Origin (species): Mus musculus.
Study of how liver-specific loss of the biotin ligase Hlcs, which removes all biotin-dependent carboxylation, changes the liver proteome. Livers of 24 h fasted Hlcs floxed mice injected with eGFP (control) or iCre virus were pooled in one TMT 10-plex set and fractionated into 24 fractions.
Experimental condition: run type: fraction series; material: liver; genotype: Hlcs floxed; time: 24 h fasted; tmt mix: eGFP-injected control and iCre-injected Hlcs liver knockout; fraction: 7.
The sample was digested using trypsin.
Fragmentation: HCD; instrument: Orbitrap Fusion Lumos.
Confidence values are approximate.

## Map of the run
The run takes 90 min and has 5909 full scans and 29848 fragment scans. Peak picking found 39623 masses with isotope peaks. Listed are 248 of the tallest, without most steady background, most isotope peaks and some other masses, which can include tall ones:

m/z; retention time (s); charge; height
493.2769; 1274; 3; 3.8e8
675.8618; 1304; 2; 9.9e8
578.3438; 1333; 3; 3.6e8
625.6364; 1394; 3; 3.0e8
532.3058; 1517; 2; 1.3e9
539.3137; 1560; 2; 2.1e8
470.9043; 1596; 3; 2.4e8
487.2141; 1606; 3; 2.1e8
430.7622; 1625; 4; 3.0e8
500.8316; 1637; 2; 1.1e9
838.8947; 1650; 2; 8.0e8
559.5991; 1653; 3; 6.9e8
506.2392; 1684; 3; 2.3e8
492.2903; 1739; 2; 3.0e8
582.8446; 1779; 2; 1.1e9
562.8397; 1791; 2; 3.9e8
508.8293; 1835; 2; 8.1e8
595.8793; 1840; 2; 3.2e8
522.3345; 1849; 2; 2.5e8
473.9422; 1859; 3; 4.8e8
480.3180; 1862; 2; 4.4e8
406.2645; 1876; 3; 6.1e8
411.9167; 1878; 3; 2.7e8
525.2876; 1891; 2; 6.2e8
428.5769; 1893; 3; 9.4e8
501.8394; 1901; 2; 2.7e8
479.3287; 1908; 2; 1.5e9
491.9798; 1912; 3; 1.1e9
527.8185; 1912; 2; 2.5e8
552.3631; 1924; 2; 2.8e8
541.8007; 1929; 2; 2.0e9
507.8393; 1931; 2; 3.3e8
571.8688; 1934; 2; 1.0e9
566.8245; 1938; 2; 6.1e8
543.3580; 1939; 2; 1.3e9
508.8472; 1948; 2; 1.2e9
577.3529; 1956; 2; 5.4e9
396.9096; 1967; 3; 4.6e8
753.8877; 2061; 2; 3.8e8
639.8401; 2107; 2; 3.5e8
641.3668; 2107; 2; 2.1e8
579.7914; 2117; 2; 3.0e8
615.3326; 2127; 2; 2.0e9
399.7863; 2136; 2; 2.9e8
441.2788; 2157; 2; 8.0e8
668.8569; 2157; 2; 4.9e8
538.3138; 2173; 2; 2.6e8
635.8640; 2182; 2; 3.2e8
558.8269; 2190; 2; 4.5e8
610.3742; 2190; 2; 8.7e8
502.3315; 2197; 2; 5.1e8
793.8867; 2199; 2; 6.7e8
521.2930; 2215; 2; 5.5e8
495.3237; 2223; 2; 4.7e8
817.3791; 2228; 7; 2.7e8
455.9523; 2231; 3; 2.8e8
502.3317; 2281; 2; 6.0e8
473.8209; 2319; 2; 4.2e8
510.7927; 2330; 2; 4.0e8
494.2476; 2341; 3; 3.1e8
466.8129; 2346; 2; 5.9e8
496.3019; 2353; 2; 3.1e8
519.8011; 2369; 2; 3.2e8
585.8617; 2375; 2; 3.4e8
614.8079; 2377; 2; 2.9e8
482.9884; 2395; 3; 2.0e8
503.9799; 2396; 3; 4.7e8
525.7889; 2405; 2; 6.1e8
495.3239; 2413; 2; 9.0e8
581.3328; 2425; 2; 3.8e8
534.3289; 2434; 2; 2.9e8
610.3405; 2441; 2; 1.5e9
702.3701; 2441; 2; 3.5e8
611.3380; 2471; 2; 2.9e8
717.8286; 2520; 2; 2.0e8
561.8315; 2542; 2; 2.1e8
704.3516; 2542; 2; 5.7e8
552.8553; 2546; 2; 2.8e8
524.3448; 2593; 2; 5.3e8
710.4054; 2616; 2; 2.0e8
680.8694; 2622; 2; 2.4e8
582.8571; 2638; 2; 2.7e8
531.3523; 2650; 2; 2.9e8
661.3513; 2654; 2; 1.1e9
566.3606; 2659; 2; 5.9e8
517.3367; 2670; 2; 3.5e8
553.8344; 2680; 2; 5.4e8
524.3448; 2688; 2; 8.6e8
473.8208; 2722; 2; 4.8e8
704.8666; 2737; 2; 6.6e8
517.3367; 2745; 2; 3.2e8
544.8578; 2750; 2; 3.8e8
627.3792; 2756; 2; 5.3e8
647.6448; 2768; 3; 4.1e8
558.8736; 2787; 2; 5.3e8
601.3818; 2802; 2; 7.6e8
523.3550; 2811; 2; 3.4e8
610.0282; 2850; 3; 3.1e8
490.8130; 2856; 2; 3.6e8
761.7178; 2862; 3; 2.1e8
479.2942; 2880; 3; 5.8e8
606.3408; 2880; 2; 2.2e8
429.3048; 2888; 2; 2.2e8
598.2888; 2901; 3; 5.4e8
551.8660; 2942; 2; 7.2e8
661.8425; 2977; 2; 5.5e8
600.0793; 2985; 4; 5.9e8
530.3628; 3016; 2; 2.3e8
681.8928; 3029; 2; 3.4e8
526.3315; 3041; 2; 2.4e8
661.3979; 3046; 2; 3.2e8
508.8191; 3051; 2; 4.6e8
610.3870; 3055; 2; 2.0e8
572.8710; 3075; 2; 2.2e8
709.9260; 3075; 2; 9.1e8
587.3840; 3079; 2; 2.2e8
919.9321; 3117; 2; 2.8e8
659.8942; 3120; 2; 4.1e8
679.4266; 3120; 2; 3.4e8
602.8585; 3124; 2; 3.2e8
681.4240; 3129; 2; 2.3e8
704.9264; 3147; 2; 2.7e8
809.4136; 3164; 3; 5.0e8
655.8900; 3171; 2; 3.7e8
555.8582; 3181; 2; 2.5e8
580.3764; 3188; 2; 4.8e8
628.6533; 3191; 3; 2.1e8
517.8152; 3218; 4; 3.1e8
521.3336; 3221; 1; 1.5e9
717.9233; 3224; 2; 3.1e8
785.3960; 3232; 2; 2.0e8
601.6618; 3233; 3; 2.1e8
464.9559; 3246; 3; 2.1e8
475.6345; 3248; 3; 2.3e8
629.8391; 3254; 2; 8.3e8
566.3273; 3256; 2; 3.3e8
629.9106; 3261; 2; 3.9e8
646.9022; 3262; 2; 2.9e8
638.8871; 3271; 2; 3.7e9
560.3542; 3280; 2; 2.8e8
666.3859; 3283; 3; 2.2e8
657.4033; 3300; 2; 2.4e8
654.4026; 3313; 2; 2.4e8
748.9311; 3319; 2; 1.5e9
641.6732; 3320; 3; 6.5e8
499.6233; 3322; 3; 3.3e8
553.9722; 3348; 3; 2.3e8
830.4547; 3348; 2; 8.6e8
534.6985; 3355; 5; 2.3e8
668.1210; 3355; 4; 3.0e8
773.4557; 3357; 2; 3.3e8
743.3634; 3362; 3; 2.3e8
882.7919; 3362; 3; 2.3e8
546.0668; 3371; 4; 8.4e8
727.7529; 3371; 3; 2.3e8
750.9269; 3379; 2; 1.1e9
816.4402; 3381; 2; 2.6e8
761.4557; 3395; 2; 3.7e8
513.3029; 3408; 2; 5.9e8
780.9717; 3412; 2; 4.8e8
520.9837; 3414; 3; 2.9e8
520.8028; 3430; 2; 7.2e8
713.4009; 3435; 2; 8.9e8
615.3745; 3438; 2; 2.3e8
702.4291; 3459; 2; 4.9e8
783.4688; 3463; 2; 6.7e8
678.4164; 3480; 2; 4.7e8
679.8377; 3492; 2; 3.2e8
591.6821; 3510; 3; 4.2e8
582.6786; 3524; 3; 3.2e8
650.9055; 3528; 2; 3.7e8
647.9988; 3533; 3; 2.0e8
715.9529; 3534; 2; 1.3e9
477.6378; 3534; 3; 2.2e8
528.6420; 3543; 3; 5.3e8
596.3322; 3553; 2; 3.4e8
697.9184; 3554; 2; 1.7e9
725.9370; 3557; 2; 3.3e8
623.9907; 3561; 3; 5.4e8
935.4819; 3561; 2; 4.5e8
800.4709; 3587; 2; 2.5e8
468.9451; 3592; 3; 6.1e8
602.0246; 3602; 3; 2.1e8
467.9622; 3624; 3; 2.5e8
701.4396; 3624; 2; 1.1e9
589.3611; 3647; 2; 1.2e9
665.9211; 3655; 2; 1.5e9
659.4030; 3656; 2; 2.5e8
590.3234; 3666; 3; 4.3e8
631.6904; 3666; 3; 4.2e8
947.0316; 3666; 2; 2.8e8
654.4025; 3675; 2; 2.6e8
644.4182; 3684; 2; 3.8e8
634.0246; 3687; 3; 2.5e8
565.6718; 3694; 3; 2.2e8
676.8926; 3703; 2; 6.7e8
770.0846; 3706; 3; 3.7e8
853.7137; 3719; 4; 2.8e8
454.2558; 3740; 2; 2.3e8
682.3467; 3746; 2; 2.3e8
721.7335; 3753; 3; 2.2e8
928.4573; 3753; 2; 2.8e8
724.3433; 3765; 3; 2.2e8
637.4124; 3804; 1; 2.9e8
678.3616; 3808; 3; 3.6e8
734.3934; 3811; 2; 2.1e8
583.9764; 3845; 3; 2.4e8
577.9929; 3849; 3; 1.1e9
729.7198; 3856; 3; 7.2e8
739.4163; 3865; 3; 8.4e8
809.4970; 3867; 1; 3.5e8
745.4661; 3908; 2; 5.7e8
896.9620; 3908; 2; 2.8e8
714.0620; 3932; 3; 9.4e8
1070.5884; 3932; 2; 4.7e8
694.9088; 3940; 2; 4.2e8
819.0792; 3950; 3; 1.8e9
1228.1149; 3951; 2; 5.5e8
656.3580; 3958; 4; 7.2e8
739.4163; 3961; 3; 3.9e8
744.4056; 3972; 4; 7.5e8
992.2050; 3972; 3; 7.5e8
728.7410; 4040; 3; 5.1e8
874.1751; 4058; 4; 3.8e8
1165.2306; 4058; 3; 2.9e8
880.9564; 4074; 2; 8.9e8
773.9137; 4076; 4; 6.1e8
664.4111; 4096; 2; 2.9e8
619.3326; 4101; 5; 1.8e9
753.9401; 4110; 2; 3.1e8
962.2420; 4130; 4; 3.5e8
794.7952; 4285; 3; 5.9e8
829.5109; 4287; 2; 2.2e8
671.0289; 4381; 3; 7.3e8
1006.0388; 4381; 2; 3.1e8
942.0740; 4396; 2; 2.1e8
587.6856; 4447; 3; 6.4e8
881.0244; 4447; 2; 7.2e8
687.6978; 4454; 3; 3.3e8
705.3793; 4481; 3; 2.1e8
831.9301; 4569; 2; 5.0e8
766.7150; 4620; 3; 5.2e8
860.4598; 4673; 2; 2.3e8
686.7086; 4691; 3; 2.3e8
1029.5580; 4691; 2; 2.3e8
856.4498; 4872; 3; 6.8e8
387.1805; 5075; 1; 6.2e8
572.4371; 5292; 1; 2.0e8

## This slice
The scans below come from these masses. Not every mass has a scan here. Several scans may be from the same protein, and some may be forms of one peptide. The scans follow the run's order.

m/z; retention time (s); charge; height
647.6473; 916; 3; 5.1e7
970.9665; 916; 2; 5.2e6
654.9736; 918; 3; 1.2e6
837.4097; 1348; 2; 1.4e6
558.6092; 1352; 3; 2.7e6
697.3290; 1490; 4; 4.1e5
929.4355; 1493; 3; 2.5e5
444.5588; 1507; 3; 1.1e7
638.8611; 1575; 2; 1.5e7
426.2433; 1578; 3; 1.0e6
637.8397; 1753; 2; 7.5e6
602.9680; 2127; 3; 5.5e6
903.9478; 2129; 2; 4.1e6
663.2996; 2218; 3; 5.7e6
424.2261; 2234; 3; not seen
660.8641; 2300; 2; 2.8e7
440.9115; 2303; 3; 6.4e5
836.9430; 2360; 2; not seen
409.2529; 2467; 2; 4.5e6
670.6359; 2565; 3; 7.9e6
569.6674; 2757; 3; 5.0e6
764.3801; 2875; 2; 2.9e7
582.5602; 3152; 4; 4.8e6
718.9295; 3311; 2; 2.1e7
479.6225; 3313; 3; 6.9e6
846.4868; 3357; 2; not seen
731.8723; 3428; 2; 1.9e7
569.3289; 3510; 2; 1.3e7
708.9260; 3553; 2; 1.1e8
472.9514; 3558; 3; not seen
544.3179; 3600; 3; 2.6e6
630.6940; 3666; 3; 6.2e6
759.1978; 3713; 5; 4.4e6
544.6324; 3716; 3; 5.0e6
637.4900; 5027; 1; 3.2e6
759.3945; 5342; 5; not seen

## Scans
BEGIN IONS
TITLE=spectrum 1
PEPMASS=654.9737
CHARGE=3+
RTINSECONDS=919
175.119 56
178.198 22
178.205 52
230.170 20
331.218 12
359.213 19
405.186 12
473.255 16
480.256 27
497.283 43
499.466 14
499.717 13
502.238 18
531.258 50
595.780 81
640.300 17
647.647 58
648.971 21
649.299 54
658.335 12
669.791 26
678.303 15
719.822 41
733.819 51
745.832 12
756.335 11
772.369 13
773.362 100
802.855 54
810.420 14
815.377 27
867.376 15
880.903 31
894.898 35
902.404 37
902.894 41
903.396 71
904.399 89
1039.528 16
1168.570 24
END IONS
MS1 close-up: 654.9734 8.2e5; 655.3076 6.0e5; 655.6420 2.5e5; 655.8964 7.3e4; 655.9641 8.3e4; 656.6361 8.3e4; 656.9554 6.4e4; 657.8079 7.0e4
Assignments:
ion	m/z
b5	773.36
y10++	595.78
y1	175.12
p-NH3+++	649.30
y14++	802.86
y4	497.28
y4-NH3	480.26
p-H2O+++	648.97
whole tag	230.17
b1	359.21
b2	473.26
y9	1039.53
y7	810.42
b4	658.34
y13++	745.83
a1	331.22
b5-NH3	756.34
Candidate sequences:
- [TMT6plex]-ENQGDETQGQQPPQR with a sodium ion in place of a proton (+21.982 Da); the site is not settled	highly likely, 90%

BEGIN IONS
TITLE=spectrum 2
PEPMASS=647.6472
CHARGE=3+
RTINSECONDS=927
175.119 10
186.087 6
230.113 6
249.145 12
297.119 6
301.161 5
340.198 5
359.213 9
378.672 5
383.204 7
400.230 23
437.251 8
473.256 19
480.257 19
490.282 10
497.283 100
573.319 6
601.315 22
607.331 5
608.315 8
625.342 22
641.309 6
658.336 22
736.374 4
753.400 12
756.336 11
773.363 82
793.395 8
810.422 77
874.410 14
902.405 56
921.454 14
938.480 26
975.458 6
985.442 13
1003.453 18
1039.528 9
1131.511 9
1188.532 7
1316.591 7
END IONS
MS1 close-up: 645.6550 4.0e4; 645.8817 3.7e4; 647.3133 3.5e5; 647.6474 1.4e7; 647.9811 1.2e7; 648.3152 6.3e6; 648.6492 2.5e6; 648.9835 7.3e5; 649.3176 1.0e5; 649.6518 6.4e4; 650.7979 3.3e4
Compared with scan 1, the neutral mass is about 21.98 Da lighter. The peaks in common include scan 1's b1, b2, b4, b5, y1, y4, y7 and y9.
Assignments:
ion	m/z
y4	497.28
b5	773.36
y7	810.42
b6	902.41
y8	938.48
y3	400.23
b4	658.34
y5	625.34
b3	601.32
b2	473.26
y4-NH3	480.26
b7	1003.45
a6	874.41
y8-NH3	921.45
b7-H2O	985.44
y6	753.40
y4++	249.15
b5-NH3	756.34
y1	175.12
y9	1039.53
b8	1131.51
b1	359.21
y5-NH3	608.32
y7-NH3	793.40
y3-NH3	383.20
b9	1188.53
b10	1316.59
a3	573.32
b4-NH3	641.31
QG internal	186.09
a7	975.46
TQ internal	230.11
y6-NH3	736.37
Candidate sequences:
- [TMT6plex]-ENQGDETQGQQPPQR	almost certain, 99%

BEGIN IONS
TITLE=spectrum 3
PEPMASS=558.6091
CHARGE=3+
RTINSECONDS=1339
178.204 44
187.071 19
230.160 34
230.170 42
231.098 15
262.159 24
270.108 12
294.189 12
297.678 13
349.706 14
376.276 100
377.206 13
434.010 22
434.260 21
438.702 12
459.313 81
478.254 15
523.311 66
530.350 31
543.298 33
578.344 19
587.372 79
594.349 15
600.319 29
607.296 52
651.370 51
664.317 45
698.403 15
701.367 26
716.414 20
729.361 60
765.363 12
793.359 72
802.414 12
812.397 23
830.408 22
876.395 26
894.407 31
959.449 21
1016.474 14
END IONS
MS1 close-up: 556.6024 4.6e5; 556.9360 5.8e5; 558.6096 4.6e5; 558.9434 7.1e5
Assignments:
ion	m/z
y1	376.28
y2-CH4SO	459.31
y4-CH4SO	587.37
b5	793.36
y2	523.31
b5-CH4SO	729.36
b3	607.30
y4	651.37
b4	664.32
whole tag	230.17
y2-CH4SO++	230.16
b3-CH4SO	543.30
y3-CH4SO	530.35
b6	894.41
b4-CH4SO	600.32
b6-H2O	876.40
y2++	262.16
b6-CH4SO	830.41
b7-CH4SO	959.45
y5-CH4SO	716.41
EG internal	187.07
y3	594.35
b2	478.25
TE internal	231.10
b8-CH4SO	1016.47
y3++	297.68
b1	377.21
a5	765.36
Candidate sequences:
- [TMT6plex]-M[Oxidation]TEGETEGAM[Oxidation]K[TMT6plex]	almost certain, 99%

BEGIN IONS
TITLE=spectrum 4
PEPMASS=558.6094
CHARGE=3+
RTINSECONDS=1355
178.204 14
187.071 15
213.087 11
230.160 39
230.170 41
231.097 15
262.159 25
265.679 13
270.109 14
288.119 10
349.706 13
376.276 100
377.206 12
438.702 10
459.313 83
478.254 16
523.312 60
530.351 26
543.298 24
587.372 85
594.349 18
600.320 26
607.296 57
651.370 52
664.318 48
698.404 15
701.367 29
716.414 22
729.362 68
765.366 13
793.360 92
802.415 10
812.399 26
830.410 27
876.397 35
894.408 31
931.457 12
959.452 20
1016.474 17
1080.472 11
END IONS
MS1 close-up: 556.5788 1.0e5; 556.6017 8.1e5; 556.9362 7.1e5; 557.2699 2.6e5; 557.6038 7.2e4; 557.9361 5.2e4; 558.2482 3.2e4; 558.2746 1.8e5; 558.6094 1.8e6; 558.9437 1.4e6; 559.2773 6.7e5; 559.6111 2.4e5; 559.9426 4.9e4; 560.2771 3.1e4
Same precursor as scan 3 and at about the same time. Shared peaks include that scan's b4, b5, b6, y1, y2, y2++, y3 and y4.
Assignments:
ion	m/z
y1	376.28
b5	793.36
y4-CH4SO	587.37
y2-CH4SO	459.31
b5-CH4SO	729.36
y2	523.31
b3	607.30
y4	651.37
b4	664.32
whole tag	230.17
y2-CH4SO++	230.16
b6-H2O	876.40
b6	894.41
b6-CH4SO	830.41
b4-CH4SO	600.32
y3-CH4SO	530.35
y2++	262.16
b3-CH4SO	543.30
y5-CH4SO	716.41
b7-CH4SO	959.45
y3	594.35
b8-CH4SO	1016.47
b2	478.25
EG internal	187.07
TE internal	231.10
TEG-H2O internal	270.11
a5	765.37
b1	377.21
TE-H2O internal	213.09
b8	1080.47
TEG internal	288.12
Candidate sequences:
- [TMT6plex]-M[Oxidation]TEGETEGAM[Oxidation]K[TMT6plex]	almost certain, 99%

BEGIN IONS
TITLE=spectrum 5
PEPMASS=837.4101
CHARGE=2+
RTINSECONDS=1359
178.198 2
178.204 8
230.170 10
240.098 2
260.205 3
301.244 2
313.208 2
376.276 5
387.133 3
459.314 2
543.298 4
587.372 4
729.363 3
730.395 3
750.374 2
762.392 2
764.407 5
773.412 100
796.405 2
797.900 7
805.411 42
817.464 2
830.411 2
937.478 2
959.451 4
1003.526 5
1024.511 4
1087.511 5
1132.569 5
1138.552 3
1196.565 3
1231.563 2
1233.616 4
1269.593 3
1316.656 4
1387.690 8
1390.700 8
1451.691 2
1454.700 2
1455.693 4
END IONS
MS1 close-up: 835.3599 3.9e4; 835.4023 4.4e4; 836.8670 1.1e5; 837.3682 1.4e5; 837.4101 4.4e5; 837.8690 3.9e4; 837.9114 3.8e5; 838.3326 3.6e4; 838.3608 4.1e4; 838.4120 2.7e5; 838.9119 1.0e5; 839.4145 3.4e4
Assignments:
ion	m/z
p-CH4SO++	805.41
whole tag	230.17
y9-CH4SO	1132.57
y8-CH4SO	1003.53
y1	376.28
b9-CH4SO	1087.51
y4-CH4SO	587.37
b7-CH4SO	959.45
y10-CH4SO	1233.62
b3-CH4SO	543.30
y9	1196.57
b5-CH4SO	729.36
y6-CH4SO	817.46
b6-CH4SO	830.41
y2-CH4SO	459.31
y5-H2O	762.39
Candidate sequences:
- [TMT6plex]-M[Oxidation]TEGETEGAM[Oxidation]K[TMT6plex]	about even, 60%
- another sequence or form	about even, 40%

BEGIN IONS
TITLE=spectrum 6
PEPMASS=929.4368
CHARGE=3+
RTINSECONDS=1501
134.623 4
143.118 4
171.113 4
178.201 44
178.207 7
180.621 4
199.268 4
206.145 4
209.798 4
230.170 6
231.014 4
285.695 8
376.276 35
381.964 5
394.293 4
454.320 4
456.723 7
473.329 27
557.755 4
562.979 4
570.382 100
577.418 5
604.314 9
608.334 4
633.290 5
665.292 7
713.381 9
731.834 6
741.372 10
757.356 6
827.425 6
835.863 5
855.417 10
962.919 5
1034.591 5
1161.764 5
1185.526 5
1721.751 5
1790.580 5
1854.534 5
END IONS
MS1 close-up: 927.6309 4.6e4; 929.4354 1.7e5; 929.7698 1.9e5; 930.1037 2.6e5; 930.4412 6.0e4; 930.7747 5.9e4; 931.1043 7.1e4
Assignments:
ion	m/z
y3	570.38
y1	376.28
y2	473.33
b6	855.42
b5	741.37
b4	604.31
a5	713.38
y3++	285.70
b7++	456.72
a6	827.43
whole tag	230.17
Candidate sequences:
- [TMT6plex]-TGSEHNGPM[Oxidation]DGQSGSETSPDPPK[TMT6plex]	highly likely, 90%

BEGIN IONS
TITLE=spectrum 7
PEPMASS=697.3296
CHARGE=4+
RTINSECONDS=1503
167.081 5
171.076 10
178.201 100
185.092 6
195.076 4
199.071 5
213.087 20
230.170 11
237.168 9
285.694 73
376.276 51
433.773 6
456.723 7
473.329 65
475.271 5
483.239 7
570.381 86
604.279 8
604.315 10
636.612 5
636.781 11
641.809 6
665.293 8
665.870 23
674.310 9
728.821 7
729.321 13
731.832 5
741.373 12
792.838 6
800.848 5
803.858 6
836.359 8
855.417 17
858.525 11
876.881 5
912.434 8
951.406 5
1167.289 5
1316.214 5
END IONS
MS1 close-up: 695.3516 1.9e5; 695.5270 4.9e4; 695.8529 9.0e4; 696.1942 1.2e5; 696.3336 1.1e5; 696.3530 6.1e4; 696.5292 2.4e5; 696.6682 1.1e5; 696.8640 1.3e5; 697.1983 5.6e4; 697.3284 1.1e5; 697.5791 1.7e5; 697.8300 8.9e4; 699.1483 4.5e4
The same neutral mass as scan 6, in a different charge state and at about the same time. The peaks in common include scan 6's b4, b5, b6, b7++, y1, y2, y3 and y3++.
Assignments:
ion	m/z
y3	570.38
y3++	285.69
y2	473.33
y1	376.28
PD internal	213.09
b6	855.42
b5	741.37
whole tag	230.17
b4	604.32
y2++	237.17
b7	912.43
b7++	456.72
b12++	728.82
SP internal	185.09
b14++	800.85
b3	475.27
SP-H2O internal	167.08
Candidate sequences:
- [TMT6plex]-TGSEHNGPM[Oxidation]DGQSGSETSPDPPK[TMT6plex]	highly likely, 90%

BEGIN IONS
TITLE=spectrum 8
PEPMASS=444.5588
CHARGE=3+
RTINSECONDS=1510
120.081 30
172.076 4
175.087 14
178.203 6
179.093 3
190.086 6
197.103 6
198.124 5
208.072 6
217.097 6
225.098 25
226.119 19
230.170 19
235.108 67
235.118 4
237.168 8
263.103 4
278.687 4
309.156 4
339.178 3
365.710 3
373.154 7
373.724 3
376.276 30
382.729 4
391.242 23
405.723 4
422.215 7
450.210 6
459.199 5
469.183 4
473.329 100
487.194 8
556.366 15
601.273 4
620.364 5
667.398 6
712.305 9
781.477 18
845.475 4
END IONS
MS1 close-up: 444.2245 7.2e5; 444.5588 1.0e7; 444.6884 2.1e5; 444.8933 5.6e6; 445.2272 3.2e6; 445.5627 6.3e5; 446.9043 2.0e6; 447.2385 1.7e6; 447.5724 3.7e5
Assignments:
ion	m/z
y2	473.33
a2	235.11
imm(F)	120.08
y1	376.28
SH internal	225.10
PQ internal	226.12
whole tag	230.17
y5-CH4SO	781.48
y3-CH4SO	556.37
b6	712.31
y2++	237.17
b4	487.19
PQM[Oxidation] internal	373.15
SHPQ internal	450.21
SH-CO internal	197.10
y3	620.36
PQ-CO internal	198.12
a4	459.20
b4-H2O	469.18
HP internal	235.12
b2	263.10
y5	845.48
Candidate sequences:
- DFSHPQM[Oxidation]PK[TMT6plex]	almost certain, 99%

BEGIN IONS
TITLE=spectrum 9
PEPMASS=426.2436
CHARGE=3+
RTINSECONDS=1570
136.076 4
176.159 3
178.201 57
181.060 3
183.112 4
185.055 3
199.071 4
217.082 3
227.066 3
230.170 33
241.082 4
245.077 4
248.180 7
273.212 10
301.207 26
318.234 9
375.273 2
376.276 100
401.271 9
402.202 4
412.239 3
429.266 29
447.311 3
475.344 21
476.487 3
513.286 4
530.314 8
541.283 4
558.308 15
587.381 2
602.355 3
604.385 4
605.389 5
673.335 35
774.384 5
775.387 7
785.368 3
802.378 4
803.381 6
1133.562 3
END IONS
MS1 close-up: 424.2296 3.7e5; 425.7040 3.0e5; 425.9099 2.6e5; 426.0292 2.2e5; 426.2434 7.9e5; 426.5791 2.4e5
Assignments:
ion	m/z
y1	376.28
b4	673.34
whole tag	230.17
b2	429.27
b1	301.21
y2	475.34
b3	558.31
a1	273.21
a2	401.27
a3	530.31
a5	774.38
y3	604.39
b5	802.38
b3-NH3	541.28
ED internal	245.08
ED-CO internal	217.08
ED-H2O internal	227.07
b2-NH3	412.24
Candidate sequences:
- [TMT6plex]-AQEDEVK[TMT6plex]	almost certain, 98%

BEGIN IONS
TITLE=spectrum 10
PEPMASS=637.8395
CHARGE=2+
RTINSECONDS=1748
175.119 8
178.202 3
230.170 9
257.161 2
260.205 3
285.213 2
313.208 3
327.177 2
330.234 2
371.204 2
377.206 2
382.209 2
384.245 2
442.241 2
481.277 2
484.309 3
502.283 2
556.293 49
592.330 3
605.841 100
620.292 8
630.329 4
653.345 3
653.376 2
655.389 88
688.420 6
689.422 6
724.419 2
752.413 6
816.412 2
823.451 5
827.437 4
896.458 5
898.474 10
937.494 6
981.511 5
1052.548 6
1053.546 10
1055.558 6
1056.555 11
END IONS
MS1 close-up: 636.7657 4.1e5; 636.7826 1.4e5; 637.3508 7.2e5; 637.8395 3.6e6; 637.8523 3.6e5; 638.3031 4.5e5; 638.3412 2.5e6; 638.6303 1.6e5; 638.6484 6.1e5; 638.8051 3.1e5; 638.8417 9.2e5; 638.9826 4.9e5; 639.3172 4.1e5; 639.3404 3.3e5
Assignments:
ion	m/z
p-CH4SO++	605.84
y6	655.39
b4-CH4SO	556.29
y9	898.47
whole tag	230.17
b4	620.29
y1	175.12
b6-CH4SO	752.41
b8-CH4SO	937.49
b7-CH4SO	823.45
y8	827.44
b5-CH4SO	653.35
y3-NH3	371.20
PVAN internal	382.21
b2-CH4SO	384.25
b1	377.21
PVANV internal	481.28
y2-NH3	257.16
b6	816.41
y4-NH3	442.24
Candidate sequences:
- [TMT6plex]-M[Oxidation]AGDPVANVR	almost certain, 99%

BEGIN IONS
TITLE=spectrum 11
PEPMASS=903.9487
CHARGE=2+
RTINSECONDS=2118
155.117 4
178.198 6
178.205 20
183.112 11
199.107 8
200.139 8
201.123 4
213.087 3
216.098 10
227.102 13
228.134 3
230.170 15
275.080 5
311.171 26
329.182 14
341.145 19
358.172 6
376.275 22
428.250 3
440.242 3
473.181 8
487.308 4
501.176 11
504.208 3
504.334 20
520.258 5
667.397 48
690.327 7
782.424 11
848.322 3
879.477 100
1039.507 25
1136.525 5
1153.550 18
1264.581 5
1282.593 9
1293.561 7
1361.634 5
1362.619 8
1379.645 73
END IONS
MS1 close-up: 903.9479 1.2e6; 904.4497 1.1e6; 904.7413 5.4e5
Assignments:
ion	m/z
y5	879.48
y9	1379.65
y3	667.40
b3-H2O	311.17
y6	1039.51
y1	376.28
y2	504.33
PEN internal	341.15
y7	1153.55
whole tag	230.17
b3	329.18
PE internal	227.10
b2-H2O	183.11
PENC[Carbamidomethyl] internal	501.18
y4	782.42
SQ internal	216.10
y8	1282.59
QV-CO internal	200.14
y9-NH3	1362.62
PE-CO internal	199.11
y9++	690.33
y9-H2O	1361.63
NC[Carbamidomethyl] internal	275.08
y7-NH3	1136.53
y6++	520.26
y8-H2O	1264.58
b2	201.12
y2-NH3	487.31
PDYQ internal	504.21
PD internal	213.09
QV internal	228.13
b4	428.25
Candidate sequences:
- LSQVPENC[Carbamidomethyl]PDYQK[TMT6plex]	almost certain, 99%

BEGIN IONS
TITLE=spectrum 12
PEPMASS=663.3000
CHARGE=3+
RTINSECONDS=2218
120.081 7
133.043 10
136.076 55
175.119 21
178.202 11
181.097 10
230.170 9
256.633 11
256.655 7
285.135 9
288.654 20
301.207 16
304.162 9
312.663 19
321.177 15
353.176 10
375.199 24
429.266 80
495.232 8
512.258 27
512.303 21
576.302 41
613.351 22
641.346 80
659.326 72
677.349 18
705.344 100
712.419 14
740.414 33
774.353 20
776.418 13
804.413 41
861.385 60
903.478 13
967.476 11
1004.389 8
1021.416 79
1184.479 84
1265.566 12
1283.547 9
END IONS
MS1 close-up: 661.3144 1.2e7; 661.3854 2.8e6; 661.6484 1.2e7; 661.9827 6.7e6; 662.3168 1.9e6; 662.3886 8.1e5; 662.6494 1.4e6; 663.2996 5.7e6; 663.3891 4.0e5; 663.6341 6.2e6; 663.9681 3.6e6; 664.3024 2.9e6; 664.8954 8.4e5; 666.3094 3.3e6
Assignments:
ion	m/z
b4	705.34
y9	1184.48
b2	429.27
b4-CH4SO	641.35
y8	1021.42
y5	659.33
y7	861.39
imm(Y)	136.08
b5	804.41
b3	576.30
b5-CH4SO	740.41
y4	512.26
y3	375.20
y1	175.12
b3-CH4SO	512.30
y6	774.35
a4	677.35
b1	301.21
a5	776.42
b6-CH4SO	903.48
b9-CH4SO	1265.57
b6	967.48
y4++	256.63
imm(C(cam))	133.04
FH internal	285.14
y10	1283.55
y2	304.16
whole tag	230.17
y8-NH3	1004.39
y4-NH3	495.23
imm(F)	120.08
Candidate sequences:
- [TMT6plex]-AQM[Oxidation]EVYC[Carbamidomethyl]SDFHAER	almost certain, 99%

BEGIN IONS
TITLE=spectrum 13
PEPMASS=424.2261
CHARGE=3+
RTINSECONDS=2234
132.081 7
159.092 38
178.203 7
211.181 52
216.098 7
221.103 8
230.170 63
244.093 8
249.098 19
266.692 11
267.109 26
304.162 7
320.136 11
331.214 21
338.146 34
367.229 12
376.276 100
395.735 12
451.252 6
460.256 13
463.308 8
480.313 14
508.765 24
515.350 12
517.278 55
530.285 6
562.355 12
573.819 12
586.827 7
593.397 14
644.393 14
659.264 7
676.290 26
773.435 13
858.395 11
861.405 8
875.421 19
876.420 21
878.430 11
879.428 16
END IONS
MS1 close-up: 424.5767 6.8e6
Assignments:
ion	m/z
y1	376.28
whole tag	230.17
imm(W)	159.09
b3	338.15
b2	267.11
b2-H2O	249.10
y2	562.36
b3-H2O	320.14
Candidate sequences:
- EHAIEEWK[TMT6plex]	highly likely, 95%

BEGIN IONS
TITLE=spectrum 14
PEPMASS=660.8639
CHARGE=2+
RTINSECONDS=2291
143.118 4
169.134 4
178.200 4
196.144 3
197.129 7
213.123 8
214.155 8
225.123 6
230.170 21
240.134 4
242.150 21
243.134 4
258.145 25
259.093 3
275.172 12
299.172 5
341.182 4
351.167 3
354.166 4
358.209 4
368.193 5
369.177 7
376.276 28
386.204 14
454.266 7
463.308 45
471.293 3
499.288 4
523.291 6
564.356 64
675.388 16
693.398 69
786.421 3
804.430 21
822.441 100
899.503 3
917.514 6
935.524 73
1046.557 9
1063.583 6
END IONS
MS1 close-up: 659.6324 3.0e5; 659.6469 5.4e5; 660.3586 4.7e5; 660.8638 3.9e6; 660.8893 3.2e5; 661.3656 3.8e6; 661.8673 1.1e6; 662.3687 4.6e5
Assignments:
ion	m/z
y5	822.44
y6	935.52
y4	693.40
y3	564.36
y2	463.31
y1	376.28
b3	258.15
LQ internal	242.15
y5-H2O	804.43
whole tag	230.17
y4-H2O	675.39
b4	386.20
y7-NH3	1046.56
LQ-CO internal	214.16
b4-NH3	369.18
y7	1063.58
y7-H2O++	523.29
LE-H2O internal	225.12
y6-H2O	917.51
GLQ internal	299.17
b4-H2O	368.19
b5	499.29
b3-H2O	240.13
LE internal	243.13
a4	358.21
EE internal	259.09
a5	471.29
Candidate sequences:
- SGLQLEETSK[TMT6plex]	almost certain, 99%

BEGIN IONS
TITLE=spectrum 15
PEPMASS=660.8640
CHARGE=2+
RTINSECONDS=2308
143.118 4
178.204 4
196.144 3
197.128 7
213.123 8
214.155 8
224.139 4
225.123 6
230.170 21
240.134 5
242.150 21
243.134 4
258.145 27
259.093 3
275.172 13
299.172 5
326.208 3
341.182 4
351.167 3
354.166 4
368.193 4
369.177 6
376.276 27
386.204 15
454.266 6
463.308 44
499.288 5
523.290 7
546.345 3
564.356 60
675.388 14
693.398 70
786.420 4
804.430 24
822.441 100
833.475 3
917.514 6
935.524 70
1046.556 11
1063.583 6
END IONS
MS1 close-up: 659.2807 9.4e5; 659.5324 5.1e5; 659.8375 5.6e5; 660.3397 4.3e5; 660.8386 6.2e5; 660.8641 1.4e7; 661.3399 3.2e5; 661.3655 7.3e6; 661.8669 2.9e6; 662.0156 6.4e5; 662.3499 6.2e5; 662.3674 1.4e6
Same precursor as scan 14 and at about the same time. Recurring here: scan 14's b5, y1, y2, y3, y4, y5, y6 and y7.
Assignments:
ion	m/z
y5	822.44
y6	935.52
y4	693.40
y3	564.36
y2	463.31
b3	258.15
y1	376.28
y5-H2O	804.43
LQ internal	242.15
whole tag	230.17
b4	386.20
y4-H2O	675.39
y7-NH3	1046.56
LQ-CO internal	214.16
y7-H2O++	523.29
y6-H2O	917.51
b4-NH3	369.18
LE-H2O internal	225.12
y7	1063.58
GLQ internal	299.17
b3-H2O	240.13
b5	499.29
b4-H2O	368.19
LE internal	243.13
y3-H2O	546.35
EE internal	259.09
Candidate sequences:
- SGLQLEETSK[TMT6plex]	almost certain, 99%

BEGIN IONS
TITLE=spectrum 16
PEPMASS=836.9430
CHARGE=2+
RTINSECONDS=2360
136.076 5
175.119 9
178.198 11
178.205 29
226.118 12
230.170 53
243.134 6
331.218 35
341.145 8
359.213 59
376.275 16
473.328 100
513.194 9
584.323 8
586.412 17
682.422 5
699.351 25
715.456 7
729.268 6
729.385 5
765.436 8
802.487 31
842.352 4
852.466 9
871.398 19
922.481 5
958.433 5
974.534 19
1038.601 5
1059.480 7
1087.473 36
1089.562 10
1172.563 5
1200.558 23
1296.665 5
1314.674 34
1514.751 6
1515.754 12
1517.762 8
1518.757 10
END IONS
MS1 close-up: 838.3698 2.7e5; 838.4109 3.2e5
Assignments:
ion	m/z
y2	473.33
b1	359.21
whole tag	230.17
b8	1087.47
a1	331.22
y10	1314.67
y5	802.49
b4	699.35
b9	1200.56
b6	871.40
y7	974.53
y3	586.41
y1	376.28
PQ internal	226.12
y8	1089.56
PQN[Deamidated]GD internal	513.19
PQN[Deamidated] internal	341.15
b3	584.32
a8	1059.48
y4	715.46
EL internal	243.13
a9	1172.56
y10-H2O	1296.67
b7	958.43
Candidate sequences:
- [TMT6plex]-EPQN[Deamidated]GDSELPK[TMT6plex]	almost certain, 99%

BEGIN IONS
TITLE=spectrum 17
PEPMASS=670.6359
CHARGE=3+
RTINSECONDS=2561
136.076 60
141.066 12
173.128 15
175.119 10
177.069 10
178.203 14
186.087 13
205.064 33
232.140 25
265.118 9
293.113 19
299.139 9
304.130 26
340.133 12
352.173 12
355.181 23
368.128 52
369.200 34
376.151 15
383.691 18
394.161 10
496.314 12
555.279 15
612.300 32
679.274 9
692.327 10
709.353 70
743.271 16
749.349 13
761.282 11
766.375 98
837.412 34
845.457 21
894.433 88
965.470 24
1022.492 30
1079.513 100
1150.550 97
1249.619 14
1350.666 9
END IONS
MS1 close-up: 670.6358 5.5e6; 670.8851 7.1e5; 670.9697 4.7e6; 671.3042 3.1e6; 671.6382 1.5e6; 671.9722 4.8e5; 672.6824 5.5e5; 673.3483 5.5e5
Assignments:
ion	m/z
y12	1079.51
y7	766.38
y13	1150.55
y9	894.43
y6	709.35
imm(Y)	136.08
b3	368.13
y8	837.41
y3	369.20
b2	205.06
y5	612.30
y11	1022.49
b3-CH4SO	304.13
y2	232.14
y10	965.47
y6++	355.18
YE internal	293.11
y7++	383.69
b6-H2O	743.27
y4	555.28
YET-H2O internal	376.15
y14	1249.62
AGG internal	186.09
y7-NH3	749.35
b2-CH4SO	141.07
y3-NH3	352.17
a3	340.13
b6	761.28
y1	175.12
YET internal	394.16
a2	177.07
y6-NH3	692.33
YE-CO internal	265.12
y15	1350.67
Candidate sequences:
- M[Oxidation]GYYETVAGGAGAGPGWHGR	almost certain, 99%

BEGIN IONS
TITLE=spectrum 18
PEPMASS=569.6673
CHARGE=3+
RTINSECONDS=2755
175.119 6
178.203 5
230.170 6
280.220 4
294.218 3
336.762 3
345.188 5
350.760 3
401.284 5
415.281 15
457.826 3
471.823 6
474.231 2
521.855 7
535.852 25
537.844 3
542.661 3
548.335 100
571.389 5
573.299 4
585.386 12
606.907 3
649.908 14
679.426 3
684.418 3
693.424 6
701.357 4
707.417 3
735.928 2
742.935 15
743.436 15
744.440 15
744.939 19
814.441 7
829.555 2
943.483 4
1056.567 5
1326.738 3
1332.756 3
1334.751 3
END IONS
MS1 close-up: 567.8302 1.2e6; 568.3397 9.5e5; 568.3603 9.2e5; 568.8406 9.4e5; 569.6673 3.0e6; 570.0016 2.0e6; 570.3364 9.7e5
Assignments:
ion	m/z
p-CH4SO+++	548.34
b5++	535.85
b3++	415.28
b7++	649.91
b6++	585.39
y7-CH4SO	814.44
b4++	471.82
whole tag	230.17
y1	175.12
b8++	693.42
y9-CH4SO	1056.57
y3-CH4SO	345.19
y6-CH4SO	701.36
y8-CH4SO	943.48
y5-CH4SO	573.30
b1++	294.22
b2++	350.76
b8-H2O++	684.42
b3	829.56
y4-CH4SO	474.23
Candidate sequences:
- [TMT6plex]-K[TMT6plex]LELQVESM[Oxidation]R	almost certain, 99%

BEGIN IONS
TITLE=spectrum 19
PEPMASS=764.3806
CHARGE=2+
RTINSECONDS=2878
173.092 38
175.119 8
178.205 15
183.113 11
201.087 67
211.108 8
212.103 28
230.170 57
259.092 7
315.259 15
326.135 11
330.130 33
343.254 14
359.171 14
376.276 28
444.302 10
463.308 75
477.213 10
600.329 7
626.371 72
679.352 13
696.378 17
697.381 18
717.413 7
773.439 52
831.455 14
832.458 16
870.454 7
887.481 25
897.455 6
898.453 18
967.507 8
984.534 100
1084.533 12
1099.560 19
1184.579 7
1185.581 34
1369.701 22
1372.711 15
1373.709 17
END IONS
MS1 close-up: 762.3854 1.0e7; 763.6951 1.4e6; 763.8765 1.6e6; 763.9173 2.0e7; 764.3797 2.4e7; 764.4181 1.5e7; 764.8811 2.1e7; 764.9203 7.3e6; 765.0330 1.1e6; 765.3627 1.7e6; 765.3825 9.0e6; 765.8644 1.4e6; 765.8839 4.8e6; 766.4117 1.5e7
Assignments:
ion	m/z
y6	984.53
y2	463.31
y3	626.37
b2	201.09
whole tag	230.17
y4	773.44
a2	173.09
b3	330.13
y1	376.28
PN internal	212.10
y5	887.48
y7	1099.56
PNF internal	359.17
y6-NH3	967.51
EE internal	259.09
y5-NH3	870.45
Candidate sequences:
- AEEVDPNFYSK[TMT6plex]	almost certain, 99%

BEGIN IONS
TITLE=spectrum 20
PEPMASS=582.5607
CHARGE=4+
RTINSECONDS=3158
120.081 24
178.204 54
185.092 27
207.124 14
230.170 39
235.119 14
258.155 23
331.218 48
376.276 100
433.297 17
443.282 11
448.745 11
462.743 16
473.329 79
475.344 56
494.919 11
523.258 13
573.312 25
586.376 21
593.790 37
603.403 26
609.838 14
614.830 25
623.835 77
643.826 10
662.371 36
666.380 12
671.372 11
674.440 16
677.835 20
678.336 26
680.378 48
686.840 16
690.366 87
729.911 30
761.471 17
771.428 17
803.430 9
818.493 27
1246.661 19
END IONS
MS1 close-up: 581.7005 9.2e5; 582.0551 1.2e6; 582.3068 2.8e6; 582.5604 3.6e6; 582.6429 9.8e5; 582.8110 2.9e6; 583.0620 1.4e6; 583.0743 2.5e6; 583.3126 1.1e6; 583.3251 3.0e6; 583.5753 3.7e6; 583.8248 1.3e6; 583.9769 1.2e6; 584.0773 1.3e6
Assignments: no ion series assigned
Candidate sequences: none found

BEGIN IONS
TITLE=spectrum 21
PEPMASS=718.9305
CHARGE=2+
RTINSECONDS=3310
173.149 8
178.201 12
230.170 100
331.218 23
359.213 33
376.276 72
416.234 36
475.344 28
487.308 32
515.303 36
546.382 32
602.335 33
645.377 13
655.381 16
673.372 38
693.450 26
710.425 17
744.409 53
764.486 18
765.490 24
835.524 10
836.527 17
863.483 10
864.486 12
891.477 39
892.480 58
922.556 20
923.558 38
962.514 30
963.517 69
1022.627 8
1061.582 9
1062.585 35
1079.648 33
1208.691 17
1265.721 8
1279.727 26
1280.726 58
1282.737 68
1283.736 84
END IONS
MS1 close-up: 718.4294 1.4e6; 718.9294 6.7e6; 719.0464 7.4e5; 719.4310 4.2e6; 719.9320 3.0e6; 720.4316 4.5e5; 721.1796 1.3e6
Assignments:
ion	m/z
whole tag	230.17
y1	376.28
b6	744.41
b7	891.48
b5	673.37
b2	416.23
b3	515.30
b4	602.34
b1	359.21
y3	546.38
a3	487.31
b8	962.51
y2	475.34
y4	693.45
a1	331.22
y7	922.56
y5	764.49
a5	645.38
a7	863.48
y6	835.52
b9	1061.58
Candidate sequences:
- [TMT6plex]-EGVSAAFAVK[TMT6plex]	almost certain, 99%

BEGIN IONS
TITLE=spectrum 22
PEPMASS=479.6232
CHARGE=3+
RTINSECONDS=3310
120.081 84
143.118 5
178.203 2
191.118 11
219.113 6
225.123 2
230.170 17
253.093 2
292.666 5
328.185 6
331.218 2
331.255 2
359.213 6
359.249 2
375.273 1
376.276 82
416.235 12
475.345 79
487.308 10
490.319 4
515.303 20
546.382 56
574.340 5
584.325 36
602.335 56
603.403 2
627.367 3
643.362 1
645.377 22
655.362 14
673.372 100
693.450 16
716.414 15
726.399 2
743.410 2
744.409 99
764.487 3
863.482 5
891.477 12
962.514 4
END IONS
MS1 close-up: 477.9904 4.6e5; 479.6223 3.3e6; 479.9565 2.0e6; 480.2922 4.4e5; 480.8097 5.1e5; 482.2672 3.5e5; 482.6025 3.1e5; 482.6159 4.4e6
The same neutral mass as scan 21, at another charge and at about the same time. Shared peaks include scan 21's b6, b7, b8, y1, y2, y3, y4 and y5.
Assignments:
ion	m/z
b5	673.37
b6	744.41
imm(F)	120.08
y1	376.28
y2	475.35
b4	602.34
y3	546.38
b4-H2O	584.33
a5	645.38
b3	515.30
whole tag	230.17
y4	693.45
a6	716.41
b5-H2O	655.36
b2	416.24
b7	891.48
AF-CO internal	191.12
a3	487.31
AF internal	219.11
b1	359.21
a7	863.48
a4	574.34
b8	962.51
y5	764.49
y1-NH3	359.25
b6-H2O	726.40
a1	331.22
Candidate sequences:
- [TMT6plex]-EGVSAAFAVK[TMT6plex]	almost certain, 99%

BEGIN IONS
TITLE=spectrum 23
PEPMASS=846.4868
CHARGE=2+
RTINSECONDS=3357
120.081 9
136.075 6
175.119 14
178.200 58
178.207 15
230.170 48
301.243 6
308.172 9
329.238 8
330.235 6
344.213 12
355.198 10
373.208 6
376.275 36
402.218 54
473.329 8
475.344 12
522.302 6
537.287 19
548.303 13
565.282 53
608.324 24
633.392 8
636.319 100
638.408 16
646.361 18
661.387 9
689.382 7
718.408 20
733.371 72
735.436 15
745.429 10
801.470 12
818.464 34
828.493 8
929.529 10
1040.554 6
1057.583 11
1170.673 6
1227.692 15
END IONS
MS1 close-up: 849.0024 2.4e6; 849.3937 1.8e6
Assignments:
ion	m/z
whole tag	230.17
y1	376.28
y3	638.41
y8	1227.69
y2	475.34
y4	801.47
y6	1057.58
y5	929.53
b7-H2O	745.43
y7	1170.67
imm(Y)	136.08
y6-NH3	1040.55
b5	522.30
Candidate sequences:
- LTLHGLQQYYVK[TMT6plex]	almost certain, 99%

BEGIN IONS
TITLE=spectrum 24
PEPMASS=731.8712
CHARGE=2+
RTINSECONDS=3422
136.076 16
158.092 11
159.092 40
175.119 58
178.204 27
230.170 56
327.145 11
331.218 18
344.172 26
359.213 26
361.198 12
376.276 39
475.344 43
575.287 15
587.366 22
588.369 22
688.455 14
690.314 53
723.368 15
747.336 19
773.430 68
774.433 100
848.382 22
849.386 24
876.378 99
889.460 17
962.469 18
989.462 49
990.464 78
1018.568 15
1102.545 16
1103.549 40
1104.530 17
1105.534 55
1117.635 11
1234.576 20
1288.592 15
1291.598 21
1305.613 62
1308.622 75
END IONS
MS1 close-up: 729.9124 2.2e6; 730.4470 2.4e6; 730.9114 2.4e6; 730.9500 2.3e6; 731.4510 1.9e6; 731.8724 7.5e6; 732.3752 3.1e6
Assignments:
ion	m/z
b6	876.38
y6	773.43
y1	175.12
whole tag	230.17
b4	690.31
b7	989.46
imm(W)	159.09
y2-NH3	344.17
b1	359.21
a6	848.38
y4	587.37
b5	747.34
a1	331.22
y9	1104.53
b8	1102.55
b3	575.29
y2	361.20
y1-NH3	158.09
Candidate sequences:
- [TMT6plex]-ESEDGELLWR	almost certain, 99%

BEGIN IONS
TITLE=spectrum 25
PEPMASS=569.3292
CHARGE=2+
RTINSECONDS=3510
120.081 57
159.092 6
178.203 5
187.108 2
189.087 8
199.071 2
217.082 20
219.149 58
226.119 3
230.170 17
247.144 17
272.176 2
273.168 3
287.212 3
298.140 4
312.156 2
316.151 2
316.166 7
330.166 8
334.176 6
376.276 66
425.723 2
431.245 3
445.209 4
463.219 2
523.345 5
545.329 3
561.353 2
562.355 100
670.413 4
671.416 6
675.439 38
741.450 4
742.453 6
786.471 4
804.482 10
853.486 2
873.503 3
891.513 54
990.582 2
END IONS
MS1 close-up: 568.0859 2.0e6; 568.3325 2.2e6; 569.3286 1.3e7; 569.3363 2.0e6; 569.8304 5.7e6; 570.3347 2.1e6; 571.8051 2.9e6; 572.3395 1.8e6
Assignments:
ion	m/z
y2	562.36
y1	376.28
a2	219.15
imm(F)	120.08
y5	891.51
y3	675.44
SE internal	217.08
b2	247.14
whole tag	230.17
y4	804.48
SE-CO internal	189.09
SEL internal	330.17
b3-H2O	316.17
imm(W)	159.09
b3	334.18
VSE-H2O internal	298.14
b4-H2O	445.21
y4-H2O	786.47
y2-NH3	545.33
y5-H2O	873.50
b4	463.22
VS internal	187.11
VSE internal	316.15
y6	990.58
SE-H2O internal	199.07
SEL-H2O internal	312.16
Candidate sequences:
- FVSELWK[TMT6plex]	almost certain, 99%

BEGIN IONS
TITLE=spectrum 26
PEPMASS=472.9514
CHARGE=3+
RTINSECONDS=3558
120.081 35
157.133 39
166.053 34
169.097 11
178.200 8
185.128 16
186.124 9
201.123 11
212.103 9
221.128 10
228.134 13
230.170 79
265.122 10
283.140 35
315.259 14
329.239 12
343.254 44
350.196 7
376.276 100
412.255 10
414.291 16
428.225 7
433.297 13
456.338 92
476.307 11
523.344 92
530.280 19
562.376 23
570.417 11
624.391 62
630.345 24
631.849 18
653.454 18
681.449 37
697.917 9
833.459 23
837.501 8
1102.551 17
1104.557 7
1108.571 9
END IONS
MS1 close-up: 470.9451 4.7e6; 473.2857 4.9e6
Assignments:
ion	m/z
y1	376.28
y2	523.34
whole tag	230.17
y3	624.39
a2	157.13
imm(F)	120.08
NPA internal	283.14
b2	185.13
b4	412.26
y5	837.50
Candidate sequences:
- ALINPANVTFK[TMT6plex]	almost certain, 99%

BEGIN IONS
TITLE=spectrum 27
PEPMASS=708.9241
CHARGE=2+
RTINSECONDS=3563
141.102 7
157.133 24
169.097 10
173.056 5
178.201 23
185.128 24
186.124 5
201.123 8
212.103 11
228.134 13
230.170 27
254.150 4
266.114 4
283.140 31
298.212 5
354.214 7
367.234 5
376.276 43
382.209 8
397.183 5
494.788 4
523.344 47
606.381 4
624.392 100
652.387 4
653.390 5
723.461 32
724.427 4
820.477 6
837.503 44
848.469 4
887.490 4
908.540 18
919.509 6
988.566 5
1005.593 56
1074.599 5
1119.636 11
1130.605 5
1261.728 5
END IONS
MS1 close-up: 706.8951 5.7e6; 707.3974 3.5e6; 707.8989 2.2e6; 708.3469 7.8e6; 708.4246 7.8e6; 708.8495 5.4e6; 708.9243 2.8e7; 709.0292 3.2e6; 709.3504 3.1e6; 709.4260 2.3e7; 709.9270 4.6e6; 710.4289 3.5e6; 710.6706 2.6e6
The same neutral mass as scan 26, at another charge and at about the same time. Recurring here: scan 26's b2, y1, y2, y3 and y5.
Assignments:
ion	m/z
y3	624.39
y7	1005.59
y2	523.34
y5	837.50
y1	376.28
y4	723.46
NPA internal	283.14
whole tag	230.17
b2	185.13
a2	157.13
y6	908.54
IN internal	228.13
y8	1119.64
NP internal	212.10
PA internal	169.10
VT internal	201.12
PANV internal	382.21
PA-CO internal	141.10
y5-NH3	820.48
b3	298.21
NPAN internal	397.18
y7-NH3	988.57
y7-NH3++	494.79
y3-H2O	606.38
Candidate sequences:
- ALINPANVTFK[TMT6plex]	almost certain, 99%

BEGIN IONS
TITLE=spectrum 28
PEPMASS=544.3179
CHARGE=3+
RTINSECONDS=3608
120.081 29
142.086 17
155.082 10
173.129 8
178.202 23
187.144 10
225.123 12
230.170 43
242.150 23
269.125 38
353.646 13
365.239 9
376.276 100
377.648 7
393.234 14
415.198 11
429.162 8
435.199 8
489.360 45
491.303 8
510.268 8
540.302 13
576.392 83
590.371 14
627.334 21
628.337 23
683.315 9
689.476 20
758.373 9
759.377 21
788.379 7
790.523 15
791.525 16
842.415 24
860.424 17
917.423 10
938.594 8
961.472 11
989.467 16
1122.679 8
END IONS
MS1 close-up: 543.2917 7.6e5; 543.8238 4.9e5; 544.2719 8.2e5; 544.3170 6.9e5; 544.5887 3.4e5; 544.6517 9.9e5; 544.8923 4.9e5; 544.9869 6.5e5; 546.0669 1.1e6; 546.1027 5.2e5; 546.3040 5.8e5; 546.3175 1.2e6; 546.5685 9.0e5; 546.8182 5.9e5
Assignments:
ion	m/z
y1	376.28
y3	576.39
y2	489.36
whole tag	230.17
PGN internal	269.13
imm(F)	120.08
b2	242.15
y4	689.48
y5	790.52
b2-NH3	225.12
PG internal	155.08
b5	510.27
Candidate sequences:
- IQPGNPSFTLSLK[TMT6plex]	almost certain, 99%

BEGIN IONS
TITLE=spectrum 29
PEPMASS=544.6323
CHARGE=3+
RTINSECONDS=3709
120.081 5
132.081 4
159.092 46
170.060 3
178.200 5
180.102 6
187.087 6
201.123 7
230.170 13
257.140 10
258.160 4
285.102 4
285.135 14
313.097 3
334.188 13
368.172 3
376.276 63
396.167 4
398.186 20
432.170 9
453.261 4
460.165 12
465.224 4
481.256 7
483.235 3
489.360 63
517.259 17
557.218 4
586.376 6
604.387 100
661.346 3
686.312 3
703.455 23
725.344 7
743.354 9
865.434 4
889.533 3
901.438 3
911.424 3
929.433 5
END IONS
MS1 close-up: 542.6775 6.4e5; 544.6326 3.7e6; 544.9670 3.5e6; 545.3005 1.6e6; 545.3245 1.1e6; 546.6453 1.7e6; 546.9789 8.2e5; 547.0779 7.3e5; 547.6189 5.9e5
Assignments:
ion	m/z
y3	604.39
y1	376.28
y2	489.36
imm(W)	159.09
y4	703.46
b3	398.19
HF internal	285.14
whole tag	230.17
b3-CH4SO	334.19
HF-CO internal	257.14
b6	743.35
M[Oxidation]HF internal	432.17
b6-H2O	725.34
b4-CH4SO	481.26
y3-H2O	586.38
imm(F)	120.08
b7	929.43
b7++	465.22
M[Oxidation]H internal	285.10
b7-CH4SO	865.43
a7	901.44
y5	889.53
HFPT internal	483.24
b7-H2O	911.42
Candidate sequences:
- IM[Oxidation]HFPTWVDLK[TMT6plex]	highly likely, 95%

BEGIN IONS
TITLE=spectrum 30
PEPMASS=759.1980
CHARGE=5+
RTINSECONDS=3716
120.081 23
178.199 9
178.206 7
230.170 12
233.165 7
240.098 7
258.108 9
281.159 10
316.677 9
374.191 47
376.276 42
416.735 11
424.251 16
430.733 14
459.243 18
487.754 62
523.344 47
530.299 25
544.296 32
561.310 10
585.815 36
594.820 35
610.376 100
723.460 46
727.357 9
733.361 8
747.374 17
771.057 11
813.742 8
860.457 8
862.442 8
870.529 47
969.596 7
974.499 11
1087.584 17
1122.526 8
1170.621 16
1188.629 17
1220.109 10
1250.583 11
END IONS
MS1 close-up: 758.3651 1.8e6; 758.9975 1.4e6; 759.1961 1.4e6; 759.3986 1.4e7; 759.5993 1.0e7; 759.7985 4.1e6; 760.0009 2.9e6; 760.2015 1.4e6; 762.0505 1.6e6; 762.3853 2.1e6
Assignments:
ion	m/z
y3	610.38
b8++	487.75
b5++	374.19
y2	523.34
y5	870.53
y4	723.46
y1	376.28
b10-H2O++	585.82
b10++	594.82
b9++	544.30
imm(F)	120.08
b7++	459.24
b10	1188.63
b5	747.37
b9	1087.58
b2	424.25
b10-H2O	1170.62
b6++	430.73
whole tag	230.17
b8	974.50
b3	561.31
b3++	281.16
QE internal	258.11
b4++	316.68
b6	860.46
QE-H2O internal	240.10
y6	969.60
Candidate sequences:
- [TMT6plex]-GHHADIGGITPGSM[Oxidation]PPHSTTLQQEGAVFLSFK[TMT6plex]	highly likely, 90%

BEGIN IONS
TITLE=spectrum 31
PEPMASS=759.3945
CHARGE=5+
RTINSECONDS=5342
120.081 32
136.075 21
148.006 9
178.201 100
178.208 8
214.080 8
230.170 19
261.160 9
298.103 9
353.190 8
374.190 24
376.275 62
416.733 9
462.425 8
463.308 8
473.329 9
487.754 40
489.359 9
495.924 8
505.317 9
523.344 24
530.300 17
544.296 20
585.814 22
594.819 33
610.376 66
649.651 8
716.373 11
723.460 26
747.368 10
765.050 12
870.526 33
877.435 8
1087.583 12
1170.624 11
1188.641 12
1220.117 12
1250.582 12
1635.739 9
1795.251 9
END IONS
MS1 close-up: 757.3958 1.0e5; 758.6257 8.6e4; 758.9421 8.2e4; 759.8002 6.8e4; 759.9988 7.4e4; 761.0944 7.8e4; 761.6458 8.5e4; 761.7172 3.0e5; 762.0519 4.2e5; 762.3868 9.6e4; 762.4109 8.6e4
Compared with scan 30, this peptide measures about 0.98 Da heavier. Recurring here: that scan's b9++, b10, b10++, y1, y2, y3, y4 and y5.
Assignments:
ion	m/z
y3	610.38
y1	376.28
b8++	487.75
y5	870.53
b10++	594.82
imm(F)	120.08
y4	723.46
b5++	374.19
y2	523.34
b10-H2O++	585.81
b9++	544.30
whole tag	230.17
b10	1188.64
b9	1087.58
b10-H2O	1170.62
b5	747.37
FL internal	261.16
Candidate sequences:
- [TMT6plex]-GHHADIGGITPGSM[Oxidation]PPHSTTLQ[Deamidated]QEGAVFLSFK[TMT6plex]	about even, 60%
- [TMT6plex]-GHHADIGGITPGSM[Oxidation]PPHSTTLQQ[Deamidated]EGAVFLSFK[TMT6plex]	less likely, 25%
- another sequence or form	less likely, 15%

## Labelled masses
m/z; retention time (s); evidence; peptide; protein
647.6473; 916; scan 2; [TMT6plex]-ENQGDETQGQQPPQR; Ybx1
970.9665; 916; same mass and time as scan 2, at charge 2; [TMT6plex]-ENQGDETQGQQPPQR; Ybx1
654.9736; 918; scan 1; [TMT6plex]-ENQGDETQGQQPPQR plus a sodium ion in place of a proton (+21.982 Da), site not determined; Ybx1
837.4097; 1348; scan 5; [TMT6plex]-M[Oxidation]TEGETEGAM[Oxidation]K[TMT6plex] (uncertain); Optn, if the peptide is right
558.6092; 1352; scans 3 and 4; [TMT6plex]-M[Oxidation]TEGETEGAM[Oxidation]K[TMT6plex]; Optn
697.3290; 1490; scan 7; [TMT6plex]-TGSEHNGPM[Oxidation]DGQSGSETSPDPPK[TMT6plex]; Hspa4l
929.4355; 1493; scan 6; [TMT6plex]-TGSEHNGPM[Oxidation]DGQSGSETSPDPPK[TMT6plex]; Hspa4l
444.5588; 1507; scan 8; DFSHPQM[Oxidation]PK[TMT6plex]; Cct5
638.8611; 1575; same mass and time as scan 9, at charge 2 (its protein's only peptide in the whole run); [TMT6plex]-AQEDEVK[TMT6plex]; Scfd1 (rests on one peptide)
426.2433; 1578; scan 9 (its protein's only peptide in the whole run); [TMT6plex]-AQEDEVK[TMT6plex]; Scfd1 (rests on one peptide)
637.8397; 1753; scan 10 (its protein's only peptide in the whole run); [TMT6plex]-M[Oxidation]AGDPVANVR; Ppp2r1a (rests on one peptide)
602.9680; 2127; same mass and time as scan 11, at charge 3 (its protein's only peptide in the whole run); LSQVPENC[Carbamidomethyl]PDYQK[TMT6plex]; Lss (rests on one peptide)
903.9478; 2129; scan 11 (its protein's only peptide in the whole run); LSQVPENC[Carbamidomethyl]PDYQK[TMT6plex]; Lss (rests on one peptide)
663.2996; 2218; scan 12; [TMT6plex]-AQM[Oxidation]EVYC[Carbamidomethyl]SDFHAER; Optn
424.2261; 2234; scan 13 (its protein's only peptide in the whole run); EHAIEEWK[TMT6plex]; Mapk9 (rests on one peptide)
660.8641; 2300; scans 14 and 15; SGLQLEETSK[TMT6plex]; Oplah
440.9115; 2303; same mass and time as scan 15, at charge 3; SGLQLEETSK[TMT6plex]; Oplah
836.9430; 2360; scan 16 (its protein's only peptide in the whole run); [TMT6plex]-EPQN[Deamidated]GDSELPK[TMT6plex]; Hspa13 (rests on one peptide)
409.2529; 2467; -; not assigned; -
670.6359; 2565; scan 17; M[Oxidation]GYYETVAGGAGAGPGWHGR; Oplah
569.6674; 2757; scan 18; [TMT6plex]-K[TMT6plex]LELQVESM[Oxidation]R; Optn
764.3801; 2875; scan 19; AEEVDPNFYSK[TMT6plex]; Rmdn1
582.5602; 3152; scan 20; not assigned; -
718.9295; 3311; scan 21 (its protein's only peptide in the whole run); [TMT6plex]-EGVSAAFAVK[TMT6plex]; Bzw1 (rests on one peptide)
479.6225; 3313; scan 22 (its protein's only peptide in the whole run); [TMT6plex]-EGVSAAFAVK[TMT6plex]; Bzw1 (rests on one peptide)
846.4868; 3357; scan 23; LTLHGLQQYYVK[TMT6plex]; Ddx39b (or a close relative)
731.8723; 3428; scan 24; [TMT6plex]-ESEDGELLWR; Rmdn1
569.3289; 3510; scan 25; FVSELWK[TMT6plex]; Myh9
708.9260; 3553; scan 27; ALINPANVTFK[TMT6plex]; Lypla1
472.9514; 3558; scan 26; ALINPANVTFK[TMT6plex]; Lypla1
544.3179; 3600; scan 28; IQPGNPSFTLSLK[TMT6plex]; Ap1b1
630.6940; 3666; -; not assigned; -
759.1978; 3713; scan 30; [TMT6plex]-GHHADIGGITPGSM[Oxidation]PPHSTTLQQEGAVFLSFK[TMT6plex]; Oplah
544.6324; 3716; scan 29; IM[Oxidation]HFPTWVDLK[TMT6plex]; Ddx1
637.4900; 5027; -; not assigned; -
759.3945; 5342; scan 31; [TMT6plex]-GHHADIGGITPGSM[Oxidation]PPHSTTLQ[Deamidated]QEGAVFLSFK[TMT6plex] (uncertain); Oplah

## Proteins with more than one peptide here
- Scans 3, 4, 12 and 18: 3 peptides of Optineurin (Optn, Q8K3K8). These scans cover residues 193-203, 363-372 and 469-482 of its 584 residues. Scan 5 may belong here too.
- Scans 14, 15, 17, 30 and 31: 3 peptides of 5-oxoprolinase (Oplah, Q8K010). These scans cover residues 642-651, 854-885 and 1114-1133 of its 1288 residues.
- Scans 19 and 24: 2 peptides of Regulator of microtubule dynamics protein 1 (Rmdn1, Q9DCV4). These scans cover residues 106-115 and 246-256 of its 305 residues.